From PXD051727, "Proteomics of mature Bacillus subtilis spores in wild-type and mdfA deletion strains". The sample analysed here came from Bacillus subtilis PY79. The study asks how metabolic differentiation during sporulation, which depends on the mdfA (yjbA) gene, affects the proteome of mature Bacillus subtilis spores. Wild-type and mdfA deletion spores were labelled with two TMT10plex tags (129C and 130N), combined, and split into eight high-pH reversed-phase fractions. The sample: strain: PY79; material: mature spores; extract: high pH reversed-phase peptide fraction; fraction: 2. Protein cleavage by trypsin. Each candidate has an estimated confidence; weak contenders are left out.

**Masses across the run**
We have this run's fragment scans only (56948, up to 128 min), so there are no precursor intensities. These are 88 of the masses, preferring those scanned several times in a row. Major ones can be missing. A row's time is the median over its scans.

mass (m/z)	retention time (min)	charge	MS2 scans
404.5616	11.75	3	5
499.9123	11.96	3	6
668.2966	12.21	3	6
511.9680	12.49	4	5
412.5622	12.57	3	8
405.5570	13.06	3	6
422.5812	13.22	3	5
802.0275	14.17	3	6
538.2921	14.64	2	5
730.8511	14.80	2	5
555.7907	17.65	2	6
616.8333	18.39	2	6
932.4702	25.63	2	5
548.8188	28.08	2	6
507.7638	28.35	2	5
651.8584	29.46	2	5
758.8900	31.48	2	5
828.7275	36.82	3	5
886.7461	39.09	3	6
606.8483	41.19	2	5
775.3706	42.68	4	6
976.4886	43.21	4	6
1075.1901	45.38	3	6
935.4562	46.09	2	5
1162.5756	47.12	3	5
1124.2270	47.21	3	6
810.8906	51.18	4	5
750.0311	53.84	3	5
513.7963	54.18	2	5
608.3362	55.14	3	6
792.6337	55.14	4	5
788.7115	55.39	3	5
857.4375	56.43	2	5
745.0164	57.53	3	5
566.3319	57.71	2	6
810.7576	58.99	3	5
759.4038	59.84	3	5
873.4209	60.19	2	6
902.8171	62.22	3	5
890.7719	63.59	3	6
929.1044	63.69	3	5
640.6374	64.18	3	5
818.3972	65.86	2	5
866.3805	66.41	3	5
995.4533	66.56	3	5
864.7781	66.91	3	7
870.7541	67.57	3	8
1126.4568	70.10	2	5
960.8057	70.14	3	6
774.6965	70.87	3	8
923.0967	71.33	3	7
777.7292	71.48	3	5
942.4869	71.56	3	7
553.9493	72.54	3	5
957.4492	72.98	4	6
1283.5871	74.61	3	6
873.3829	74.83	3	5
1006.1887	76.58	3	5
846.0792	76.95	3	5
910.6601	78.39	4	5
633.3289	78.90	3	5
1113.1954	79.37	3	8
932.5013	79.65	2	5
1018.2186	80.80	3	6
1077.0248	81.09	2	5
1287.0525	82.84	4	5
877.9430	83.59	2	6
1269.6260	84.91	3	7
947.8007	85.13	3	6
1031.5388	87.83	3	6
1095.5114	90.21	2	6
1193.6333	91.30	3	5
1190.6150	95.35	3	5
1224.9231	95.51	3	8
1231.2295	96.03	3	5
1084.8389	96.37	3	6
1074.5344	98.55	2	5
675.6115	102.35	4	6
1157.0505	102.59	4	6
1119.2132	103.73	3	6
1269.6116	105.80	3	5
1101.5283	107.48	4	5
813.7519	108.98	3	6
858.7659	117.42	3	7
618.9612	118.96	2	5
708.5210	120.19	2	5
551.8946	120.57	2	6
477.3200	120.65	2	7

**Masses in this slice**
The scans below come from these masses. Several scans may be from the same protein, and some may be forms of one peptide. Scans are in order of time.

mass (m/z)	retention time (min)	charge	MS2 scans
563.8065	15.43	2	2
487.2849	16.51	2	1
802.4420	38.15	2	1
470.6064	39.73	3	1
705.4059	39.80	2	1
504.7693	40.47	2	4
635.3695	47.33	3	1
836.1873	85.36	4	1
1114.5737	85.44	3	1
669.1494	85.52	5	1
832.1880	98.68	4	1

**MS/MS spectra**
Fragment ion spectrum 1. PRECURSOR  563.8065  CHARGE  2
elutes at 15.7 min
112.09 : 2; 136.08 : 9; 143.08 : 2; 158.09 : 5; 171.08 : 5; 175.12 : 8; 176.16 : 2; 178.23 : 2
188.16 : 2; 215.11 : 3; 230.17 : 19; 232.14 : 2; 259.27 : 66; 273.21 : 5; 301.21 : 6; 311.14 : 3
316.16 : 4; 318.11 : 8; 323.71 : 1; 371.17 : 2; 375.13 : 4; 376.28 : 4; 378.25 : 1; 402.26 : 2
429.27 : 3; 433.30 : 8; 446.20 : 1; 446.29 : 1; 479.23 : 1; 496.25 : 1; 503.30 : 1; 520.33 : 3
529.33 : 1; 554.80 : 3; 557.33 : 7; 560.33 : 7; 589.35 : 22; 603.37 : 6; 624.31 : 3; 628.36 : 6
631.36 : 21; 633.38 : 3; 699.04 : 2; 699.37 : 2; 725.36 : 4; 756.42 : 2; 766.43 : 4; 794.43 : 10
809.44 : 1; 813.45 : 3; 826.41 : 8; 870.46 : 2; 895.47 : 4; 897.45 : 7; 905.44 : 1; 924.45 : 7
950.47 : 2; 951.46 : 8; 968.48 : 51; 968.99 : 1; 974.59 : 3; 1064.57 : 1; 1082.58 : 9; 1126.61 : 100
Ions assigned: y1 = 175.12, y2 = 232.14, y4 = 496.25, y6 = 624.31, y7 = 725.36, y8 = 826.41, b1 = 301.21, b2 = 402.26, b3 = 503.30, b4 = 560.33, b5 = 631.36, b6 = 794.43, b7 = 895.47, y1-NH3 = 158.09, y2-NH3 = 215.11, y3-NH3 = 316.16, y4-NH3 = 479.23, a1 = 273.21, a5 = 603.37, a6 = 766.43, precursor-H2O++ = 554.80, precursor = 1126.61, Imm-R-NH3 = 112.09, Imm-Y = 136.08, intact tag = 230.17
Leading candidate: (tmt)-ATTGAYTGR
Match confidence: firm, 99%
From: Phosphoenolpyruvate carboxykinase (ATP) (pckA, P54418)

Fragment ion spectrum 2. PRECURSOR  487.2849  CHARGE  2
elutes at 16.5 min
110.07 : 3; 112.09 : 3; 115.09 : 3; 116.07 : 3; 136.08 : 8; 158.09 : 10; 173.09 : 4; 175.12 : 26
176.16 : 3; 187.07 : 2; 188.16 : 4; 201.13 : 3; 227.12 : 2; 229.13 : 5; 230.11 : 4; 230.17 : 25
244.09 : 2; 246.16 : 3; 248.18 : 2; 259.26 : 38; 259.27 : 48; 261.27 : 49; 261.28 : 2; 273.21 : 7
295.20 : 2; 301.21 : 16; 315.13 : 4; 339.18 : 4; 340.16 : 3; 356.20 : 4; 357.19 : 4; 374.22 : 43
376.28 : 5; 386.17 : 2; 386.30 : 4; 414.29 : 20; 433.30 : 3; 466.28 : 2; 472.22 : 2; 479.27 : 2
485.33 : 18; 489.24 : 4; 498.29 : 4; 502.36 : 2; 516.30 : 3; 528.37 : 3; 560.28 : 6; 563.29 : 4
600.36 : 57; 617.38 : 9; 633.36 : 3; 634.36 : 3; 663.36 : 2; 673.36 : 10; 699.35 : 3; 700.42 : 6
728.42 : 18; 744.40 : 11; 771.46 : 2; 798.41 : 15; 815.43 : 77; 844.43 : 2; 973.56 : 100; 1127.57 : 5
Ions assigned: y1 = 175.12, y2 = 246.16, y3 = 374.22, y4 = 489.24, y5 = 560.28, y6 = 673.36, b1 = 301.21, b2 = 414.29, b3 = 485.33, b4 = 600.36, b5 = 728.42, y1-NH3 = 158.09, y2-NH3 = 229.13, y3-H2O = 356.20, y3-NH3 = 357.19, y4-NH3 = 472.22, a1 = 273.21, a2 = 386.30, a5 = 700.42, precursor = 973.56, int. ADQ = 315.13, int. ADQA = 386.17, Imm-R-NH3 = 112.09, intact tag = 230.17
Leading candidate: (tmt)-AIADQAR
Match confidence: firm, 99%
From: RNA polymerase sigma factor SigA (sigA, P06224)

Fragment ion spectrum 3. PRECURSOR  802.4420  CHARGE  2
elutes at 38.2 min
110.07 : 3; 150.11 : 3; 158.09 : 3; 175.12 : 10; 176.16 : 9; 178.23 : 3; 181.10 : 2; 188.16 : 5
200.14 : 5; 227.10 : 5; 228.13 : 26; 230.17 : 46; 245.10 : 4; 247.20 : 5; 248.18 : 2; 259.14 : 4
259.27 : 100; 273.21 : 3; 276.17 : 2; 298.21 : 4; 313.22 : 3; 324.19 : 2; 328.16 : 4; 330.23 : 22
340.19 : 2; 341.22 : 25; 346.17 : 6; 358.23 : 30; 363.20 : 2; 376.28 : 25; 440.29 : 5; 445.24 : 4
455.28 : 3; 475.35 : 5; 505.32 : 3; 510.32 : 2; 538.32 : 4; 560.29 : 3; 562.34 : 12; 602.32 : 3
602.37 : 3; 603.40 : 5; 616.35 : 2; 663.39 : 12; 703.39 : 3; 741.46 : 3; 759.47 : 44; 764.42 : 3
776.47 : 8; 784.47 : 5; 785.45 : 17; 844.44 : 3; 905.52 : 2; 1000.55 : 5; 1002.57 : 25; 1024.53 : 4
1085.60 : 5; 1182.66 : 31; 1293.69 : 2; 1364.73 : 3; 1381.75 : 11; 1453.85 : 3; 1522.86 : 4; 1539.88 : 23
Ions assigned: y1 = 376.28, y2 = 505.32, y3 = 562.34, y4 = 663.39, y5 = 776.47, y6 = 905.52, y7 = 1002.57, b1 = 358.23, b2 = 455.28, b3 = 602.32, y8-CH4SO = 1085.60, y9-CH4SO = 1182.66, b3-CH4SO = 538.32, b5-CH4SO = 764.42, b7-H2O = 1024.53, a1 = 330.23, int. PEL = 340.19, intact tag = 230.17
Leading candidate: (tmt)-QPM(ox)PELTGEK(tmt)
Match confidence: firm, 99%
From: Thiol-disulfide oxidoreductase YkuV (ykuV, O31699)

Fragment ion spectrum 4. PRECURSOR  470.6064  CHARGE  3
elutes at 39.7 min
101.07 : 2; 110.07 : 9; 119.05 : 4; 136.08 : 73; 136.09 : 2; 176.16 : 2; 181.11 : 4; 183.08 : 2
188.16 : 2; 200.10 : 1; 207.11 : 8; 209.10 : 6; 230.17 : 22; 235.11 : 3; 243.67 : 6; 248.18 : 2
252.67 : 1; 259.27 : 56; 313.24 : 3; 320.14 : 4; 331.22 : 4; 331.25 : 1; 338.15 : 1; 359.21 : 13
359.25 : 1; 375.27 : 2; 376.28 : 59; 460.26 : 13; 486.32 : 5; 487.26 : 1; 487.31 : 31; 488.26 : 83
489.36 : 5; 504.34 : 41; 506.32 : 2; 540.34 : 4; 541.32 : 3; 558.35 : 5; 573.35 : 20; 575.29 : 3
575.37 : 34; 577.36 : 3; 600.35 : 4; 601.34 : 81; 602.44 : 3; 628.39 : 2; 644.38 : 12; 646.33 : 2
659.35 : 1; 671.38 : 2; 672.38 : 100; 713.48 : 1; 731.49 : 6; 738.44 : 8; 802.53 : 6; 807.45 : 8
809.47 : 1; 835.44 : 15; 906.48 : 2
Ions assigned: y1 = 376.28, y2 = 504.34, y2++ = 252.67, y3 = 575.37, y4 = 738.44, y5 = 809.47, b1 = 359.21, b2 = 488.26, b3 = 601.34, b4 = 672.38, b5 = 835.44, b6 = 906.48, y1-NH3 = 359.25, y2-H2O = 486.32, y2-NH3 = 487.31, y3-NH3 = 558.35, a1 = 331.22, a2 = 460.26, a3 = 573.35, a4 = 644.38, a5 = 807.45, int. AQ = 200.10, int. AY-CO = 207.11, int. AY = 235.11, Imm-Q = 101.07, Imm-Y = 136.08, intact tag = 230.17
Leading candidate: (tmt)-EEIAYAQK(tmt)
Match confidence: firm, 99%
From: RNA polymerase sigma factor SigA (sigA, P06224)

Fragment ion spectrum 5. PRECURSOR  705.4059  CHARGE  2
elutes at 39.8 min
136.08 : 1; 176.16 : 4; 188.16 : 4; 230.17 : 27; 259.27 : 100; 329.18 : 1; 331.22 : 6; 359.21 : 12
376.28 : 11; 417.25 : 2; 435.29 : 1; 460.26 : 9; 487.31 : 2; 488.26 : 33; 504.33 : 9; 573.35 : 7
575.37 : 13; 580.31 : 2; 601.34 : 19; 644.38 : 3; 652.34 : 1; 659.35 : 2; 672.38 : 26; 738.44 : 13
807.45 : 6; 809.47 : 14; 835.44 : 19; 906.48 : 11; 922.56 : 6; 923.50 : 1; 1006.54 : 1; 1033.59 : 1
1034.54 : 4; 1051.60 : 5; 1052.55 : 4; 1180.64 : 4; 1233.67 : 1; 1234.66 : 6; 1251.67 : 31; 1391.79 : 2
The same neutral mass as scan 4, at another charge and at about the same time. Recurring here: scan 4's b4, b5, b6, y1, y2, y3, y4 and y5.
Ions assigned: y1 = 376.28, y2 = 504.33, y3 = 575.37, y4 = 738.44, y5 = 809.47, y6 = 922.56, y7 = 1051.60, b1 = 359.21, b2 = 488.26, b3 = 601.34, b4 = 672.38, b5 = 835.44, b6 = 906.48, b7 = 1034.54, y2-NH3 = 487.31, y7-H2O = 1033.59, a1 = 331.22, a2 = 460.26, a3 = 573.35, a4 = 644.38, a5 = 807.45, a7 = 1006.54, Imm-Y = 136.08, intact tag = 230.17
Leading candidate: (tmt)-EEIAYAQK(tmt)
Match confidence: firm, 99%
From: RNA polymerase sigma factor SigA (sigA, P06224)

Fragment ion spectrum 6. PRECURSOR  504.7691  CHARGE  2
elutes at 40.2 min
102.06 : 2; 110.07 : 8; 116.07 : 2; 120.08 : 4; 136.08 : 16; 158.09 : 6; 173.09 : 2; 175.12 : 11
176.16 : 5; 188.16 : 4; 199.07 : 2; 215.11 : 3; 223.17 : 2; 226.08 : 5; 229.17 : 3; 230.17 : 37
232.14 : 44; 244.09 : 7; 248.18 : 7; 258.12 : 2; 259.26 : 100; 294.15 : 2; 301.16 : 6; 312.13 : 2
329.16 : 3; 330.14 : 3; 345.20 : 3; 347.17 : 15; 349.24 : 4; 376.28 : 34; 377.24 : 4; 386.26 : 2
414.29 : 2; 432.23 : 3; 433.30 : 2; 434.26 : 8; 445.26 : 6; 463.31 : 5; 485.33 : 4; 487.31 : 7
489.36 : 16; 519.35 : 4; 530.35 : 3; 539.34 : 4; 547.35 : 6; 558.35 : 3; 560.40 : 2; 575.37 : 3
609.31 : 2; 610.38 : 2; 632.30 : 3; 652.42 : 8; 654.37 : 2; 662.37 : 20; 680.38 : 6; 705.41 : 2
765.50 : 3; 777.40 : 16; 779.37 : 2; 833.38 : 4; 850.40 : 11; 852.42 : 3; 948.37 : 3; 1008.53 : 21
Ions assigned: y1 = 175.12, y2 = 232.14, y3 = 347.17, y6 = 632.30, b1 = 377.24, b2 = 434.26, b3 = 547.35, b4 = 662.37, b5 = 777.40, y1-NH3 = 158.09, y2-NH3 = 215.11, y3-H2O = 329.16, y3-NH3 = 330.14, a1 = 349.24, a3 = 519.35, precursor = 1008.53, Imm-F = 120.08, intact tag = 230.17
Leading candidate: (tmt)-FGLDDGR
Match confidence: firm, 99%
From: RNA polymerase sigma factor SigA (sigA, P06224)

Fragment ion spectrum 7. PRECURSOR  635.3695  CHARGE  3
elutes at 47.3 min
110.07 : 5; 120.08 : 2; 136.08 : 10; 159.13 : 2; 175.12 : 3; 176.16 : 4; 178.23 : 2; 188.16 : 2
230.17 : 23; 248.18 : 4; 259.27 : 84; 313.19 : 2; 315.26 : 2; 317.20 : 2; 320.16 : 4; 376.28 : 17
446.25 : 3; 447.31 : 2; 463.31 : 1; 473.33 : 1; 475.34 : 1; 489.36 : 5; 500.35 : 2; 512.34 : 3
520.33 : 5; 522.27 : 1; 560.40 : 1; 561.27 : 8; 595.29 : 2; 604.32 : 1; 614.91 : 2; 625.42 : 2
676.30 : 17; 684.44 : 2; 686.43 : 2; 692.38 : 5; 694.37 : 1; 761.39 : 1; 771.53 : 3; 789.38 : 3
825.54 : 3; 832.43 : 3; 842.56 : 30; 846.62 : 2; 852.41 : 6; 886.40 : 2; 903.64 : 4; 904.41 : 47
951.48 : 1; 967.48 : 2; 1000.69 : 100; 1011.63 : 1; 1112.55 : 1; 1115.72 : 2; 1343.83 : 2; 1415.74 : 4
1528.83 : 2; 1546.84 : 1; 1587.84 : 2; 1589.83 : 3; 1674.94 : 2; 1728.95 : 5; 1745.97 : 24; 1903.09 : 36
Ions assigned: y1 = 376.28, y2 = 489.36, y3 = 846.62, y4 = 903.64, y5 = 1000.69, y6 = 1115.72, y7++ = 614.91, y8 = 1343.83, b1 = 317.20, b2 = 446.25, b3 = 561.27, b4 = 676.30, b5 = 789.38, b6 = 904.41, b9 = 1415.74, b10 = 1528.83, b6-H2O = 886.40, a5 = 761.39, int. PGK(tmt) = 512.34, int. PGK(tmt)I = 625.42, intact tag = 230.17
Leading candidate: (tmt)-SEDDLDPGK(tmt)IK(tmt)
Match confidence: firm, 99%
From: Thiol-disulfide oxidoreductase YkuV (ykuV, O31699)

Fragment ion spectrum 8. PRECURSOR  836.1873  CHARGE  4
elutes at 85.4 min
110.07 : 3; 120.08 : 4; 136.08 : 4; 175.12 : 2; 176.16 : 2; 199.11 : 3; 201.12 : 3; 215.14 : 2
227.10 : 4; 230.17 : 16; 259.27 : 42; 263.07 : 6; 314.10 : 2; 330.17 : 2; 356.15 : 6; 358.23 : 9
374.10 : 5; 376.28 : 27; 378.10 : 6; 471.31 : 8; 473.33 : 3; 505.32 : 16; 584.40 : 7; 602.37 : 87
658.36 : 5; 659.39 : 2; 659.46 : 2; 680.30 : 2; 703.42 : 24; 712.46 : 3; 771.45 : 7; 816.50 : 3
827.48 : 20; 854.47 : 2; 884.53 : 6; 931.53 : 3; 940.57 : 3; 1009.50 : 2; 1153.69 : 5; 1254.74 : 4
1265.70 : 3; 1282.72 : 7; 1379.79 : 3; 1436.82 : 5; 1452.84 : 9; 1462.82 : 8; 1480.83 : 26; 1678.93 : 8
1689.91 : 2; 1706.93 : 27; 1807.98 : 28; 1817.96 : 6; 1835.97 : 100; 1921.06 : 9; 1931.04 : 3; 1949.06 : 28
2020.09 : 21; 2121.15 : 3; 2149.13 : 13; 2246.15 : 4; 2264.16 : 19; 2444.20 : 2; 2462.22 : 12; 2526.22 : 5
Ions assigned: y1 = 376.28, y2 = 505.32, y3 = 602.37, y4 = 703.42, y5 = 816.50, y6 = 931.53, b1 = 358.23, b2 = 471.31, b3 = 584.40, b4 = 712.46, b5 = 827.48, b6 = 940.57, b8 = 1153.69, b9 = 1282.72, b10 = 1379.79, b11 = 1480.83, b13 = 1706.93, b14 = 1835.97, b15 = 1949.06, b16 = 2020.09, b17 = 2149.13, b18 = 2264.16, b20 = 2526.22, b9-NH3 = 1265.70, b11-H2O = 1462.82, b13-NH3 = 1689.91, b14-H2O = 1817.96, b15-H2O = 1931.04, b18-H2O = 2246.15, b20-CH4SO = 2462.22, a9 = 1254.74, a11 = 1452.84, a13 = 1678.93, a14 = 1807.98, a15 = 1921.06, a17 = 2121.15, int. PT = 199.11, int. LT = 215.14, int. EP = 227.10, int. DM(ox) = 263.07, int. DLT = 330.17, int. PEE = 356.15, int. DM(ox)D = 378.10, intact tag = 230.17
Leading candidate: (tmt)-QLLQDLGREPTPEEIAEDM(ox)DLTPEK(tmt)
Match confidence: firm, 99%
From: RNA polymerase sigma factor SigA (sigA, P06224)

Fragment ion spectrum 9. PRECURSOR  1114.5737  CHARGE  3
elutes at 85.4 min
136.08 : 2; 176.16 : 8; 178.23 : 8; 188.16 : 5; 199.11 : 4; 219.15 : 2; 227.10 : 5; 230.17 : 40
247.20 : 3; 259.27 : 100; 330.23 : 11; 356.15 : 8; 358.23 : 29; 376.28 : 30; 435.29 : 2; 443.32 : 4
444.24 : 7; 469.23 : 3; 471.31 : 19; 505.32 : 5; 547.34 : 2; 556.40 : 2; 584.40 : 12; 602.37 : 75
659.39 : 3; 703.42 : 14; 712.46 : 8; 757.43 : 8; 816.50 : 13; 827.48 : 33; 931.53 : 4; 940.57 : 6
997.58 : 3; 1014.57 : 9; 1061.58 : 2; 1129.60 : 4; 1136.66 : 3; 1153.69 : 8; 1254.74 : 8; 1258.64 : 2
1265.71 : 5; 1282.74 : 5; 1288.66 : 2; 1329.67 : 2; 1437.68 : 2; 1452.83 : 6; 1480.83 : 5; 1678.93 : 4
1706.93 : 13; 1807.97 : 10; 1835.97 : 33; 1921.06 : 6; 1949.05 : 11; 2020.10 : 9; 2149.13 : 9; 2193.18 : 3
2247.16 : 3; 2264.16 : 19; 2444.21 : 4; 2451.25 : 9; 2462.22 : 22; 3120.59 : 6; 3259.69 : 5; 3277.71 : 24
Same neutral mass as scan 8, at another charge and at about the same time. Shared peaks include that scan's b17, b18, y1, y2, y3, y4, y5 and y6.
Ions assigned: y1 = 376.28, y2 = 505.32, y3 = 602.37, y4 = 703.42, y5 = 816.50, y6 = 931.53, b1 = 358.23, b2 = 471.31, b3 = 584.40, b4 = 712.46, b5 = 827.48, b6 = 940.57, b7 = 997.58, b8 = 1153.69, b9 = 1282.74, b11 = 1480.83, b13 = 1706.93, b14 = 1835.97, b15 = 1949.05, b16 = 2020.10, b17 = 2149.13, b18 = 2264.16, y7-CH4SO = 1014.57, y8-CH4SO = 1129.60, y9-CH4SO = 1258.64, y10-CH4SO = 1329.67, y20-CH4SO = 2451.25, b8-NH3 = 1136.66, b9-NH3 = 1265.71, b20-CH4SO = 2462.22, a1 = 330.23, a2 = 443.32, a3 = 556.40, a9 = 1254.74, a11 = 1452.83, a13 = 1678.93, a14 = 1807.97, a15 = 1921.06, int. PT = 199.11, int. EP = 227.10, int. PEE = 356.15, int. PEEI = 469.23, intact tag = 230.17
Leading candidate: (tmt)-QLLQDLGREPTPEEIAEDM(ox)DLTPEK(tmt)
Match confidence: firm, 99%
From: RNA polymerase sigma factor SigA (sigA, P06224)

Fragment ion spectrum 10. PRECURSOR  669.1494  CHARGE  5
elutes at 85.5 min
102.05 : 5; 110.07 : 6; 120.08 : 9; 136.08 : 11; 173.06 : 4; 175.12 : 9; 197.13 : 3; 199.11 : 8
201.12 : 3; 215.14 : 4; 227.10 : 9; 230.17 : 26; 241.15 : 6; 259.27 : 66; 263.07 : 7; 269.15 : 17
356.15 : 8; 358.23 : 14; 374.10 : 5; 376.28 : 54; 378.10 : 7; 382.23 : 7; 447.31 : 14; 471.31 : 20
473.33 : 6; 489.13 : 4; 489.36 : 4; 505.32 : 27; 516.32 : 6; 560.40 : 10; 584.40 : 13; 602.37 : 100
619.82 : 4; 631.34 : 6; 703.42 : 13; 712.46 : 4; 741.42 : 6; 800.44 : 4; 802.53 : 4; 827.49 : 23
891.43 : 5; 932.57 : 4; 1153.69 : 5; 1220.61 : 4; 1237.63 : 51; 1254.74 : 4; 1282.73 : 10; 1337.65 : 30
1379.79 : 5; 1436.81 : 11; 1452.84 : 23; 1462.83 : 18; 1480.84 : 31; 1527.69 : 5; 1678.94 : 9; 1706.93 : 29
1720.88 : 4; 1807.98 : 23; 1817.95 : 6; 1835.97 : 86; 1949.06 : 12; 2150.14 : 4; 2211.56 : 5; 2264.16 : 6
Same neutral mass as scan 8, in a different charge state and at about the same time. The peaks in common include that scan's b13, b14, b15, b18, y1, y2, y3 and y4.
Ions assigned: y1 = 376.28, y2 = 505.32, y3 = 602.37, y4 = 703.42, b1 = 358.23, b2 = 471.31, b3 = 584.40, b4 = 712.46, b5 = 827.49, b8 = 1153.69, b9 = 1282.73, b10 = 1379.79, b11 = 1480.84, b13 = 1706.93, b14 = 1835.97, b15 = 1949.06, b18 = 2264.16, b11-H2O = 1462.83, b14-H2O = 1817.95, a9 = 1254.74, a11 = 1452.84, a13 = 1678.94, a14 = 1807.98, int. LT-H2O = 197.13, int. PT = 199.11, int. LT = 215.14, int. EP = 227.10, int. DM(ox) = 263.07, int. PEE = 356.15, int. DM(ox)D = 378.10, Imm-E = 102.05, intact tag = 230.17
Leading candidate: (tmt)-QLLQDLGREPTPEEIAEDM(ox)DLTPEK(tmt)
Match confidence: firm, 99%
From: RNA polymerase sigma factor SigA (sigA, P06224)

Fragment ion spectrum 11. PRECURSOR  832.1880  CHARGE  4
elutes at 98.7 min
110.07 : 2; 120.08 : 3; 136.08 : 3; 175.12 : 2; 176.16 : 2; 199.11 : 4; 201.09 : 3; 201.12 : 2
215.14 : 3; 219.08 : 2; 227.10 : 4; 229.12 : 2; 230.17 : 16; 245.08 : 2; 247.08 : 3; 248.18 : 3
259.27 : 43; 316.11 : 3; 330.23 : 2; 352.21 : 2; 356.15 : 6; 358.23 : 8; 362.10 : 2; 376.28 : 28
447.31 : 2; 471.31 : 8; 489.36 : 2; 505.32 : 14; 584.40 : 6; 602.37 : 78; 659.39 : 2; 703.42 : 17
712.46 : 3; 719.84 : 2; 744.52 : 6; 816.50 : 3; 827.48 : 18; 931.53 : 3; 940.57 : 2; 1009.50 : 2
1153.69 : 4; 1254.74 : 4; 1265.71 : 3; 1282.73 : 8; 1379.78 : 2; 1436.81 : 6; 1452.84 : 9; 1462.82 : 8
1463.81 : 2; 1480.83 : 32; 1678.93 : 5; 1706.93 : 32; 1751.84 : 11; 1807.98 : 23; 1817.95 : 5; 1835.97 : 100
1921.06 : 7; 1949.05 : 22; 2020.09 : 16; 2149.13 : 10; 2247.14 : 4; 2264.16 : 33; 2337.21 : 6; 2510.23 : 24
Relative to scan 9, this peptide measures about 15.98 Da lighter. Recurring here: that scan's b17, b18, y1, y2, y3, y4, y5 and y6.
Ions assigned: y1 = 376.28, y2 = 505.32, y3 = 602.37, y4 = 703.42, y4++ = 352.21, y5 = 816.50, y6 = 931.53, b1 = 358.23, b2 = 471.31, b3 = 584.40, b4 = 712.46, b5 = 827.48, b6 = 940.57, b8 = 1153.69, b9 = 1282.73, b10 = 1379.78, b11 = 1480.83, b13 = 1706.93, b14 = 1835.97, b15 = 1949.05, b16 = 2020.09, b17 = 2149.13, b18 = 2264.16, b20 = 2510.23, b9-NH3 = 1265.71, b11-H2O = 1462.82, b11-NH3 = 1463.81, b14-H2O = 1817.95, b18-NH3 = 2247.14, a1 = 330.23, a9 = 1254.74, a11 = 1452.84, a13 = 1678.93, a14 = 1807.98, a15 = 1921.06, int. PT = 199.11, int. AE = 201.09, int. DL-CO = 201.12, int. LT = 215.14, int. DM-CO = 219.08, int. EP = 227.10, int. DL = 229.12, int. ED = 245.08, int. DM = 247.08, int. AED = 316.11, int. PEE = 356.15, int. DMD = 362.10, intact tag = 230.17
Leading candidate: (tmt)-QLLQDLGREPTPEEIAEDMDLTPEK(tmt)
Match confidence: firm, 99%
From: RNA polymerase sigma factor SigA (sigA, P06224)

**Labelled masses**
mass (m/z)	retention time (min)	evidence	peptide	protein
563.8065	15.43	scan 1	(tmt)-ATTGAYTGR	pckA
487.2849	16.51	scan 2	(tmt)-AIADQAR	sigA
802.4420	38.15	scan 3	(tmt)-QPM(ox)PELTGEK(tmt)	ykuV
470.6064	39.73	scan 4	(tmt)-EEIAYAQK(tmt)	sigA
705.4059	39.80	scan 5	(tmt)-EEIAYAQK(tmt)	sigA
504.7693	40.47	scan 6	(tmt)-FGLDDGR	sigA
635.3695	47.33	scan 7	(tmt)-SEDDLDPGK(tmt)IK(tmt)	ykuV
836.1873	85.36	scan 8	(tmt)-QLLQDLGREPTPEEIAEDM(ox)DLTPEK(tmt)	sigA
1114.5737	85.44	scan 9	(tmt)-QLLQDLGREPTPEEIAEDM(ox)DLTPEK(tmt)	sigA
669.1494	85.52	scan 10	(tmt)-QLLQDLGREPTPEEIAEDM(ox)DLTPEK(tmt)	sigA
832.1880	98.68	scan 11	(tmt)-QLLQDLGREPTPEEIAEDMDLTPEK(tmt)	sigA

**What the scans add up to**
- Scans 2, 4, 5, 6, 8, 9, 10 and 11: 4 peptides of RNA polymerase sigma factor SigA (sigA, P06224). These scans cover residues 119-126, 201-207, 228-252 and 322-328 of its 371 residues.
- Scans 3 and 7: 2 peptides of Thiol-disulfide oxidoreductase YkuV (ykuV, O31699). These scans cover residues 5-14 and 72-82 of its 148 residues.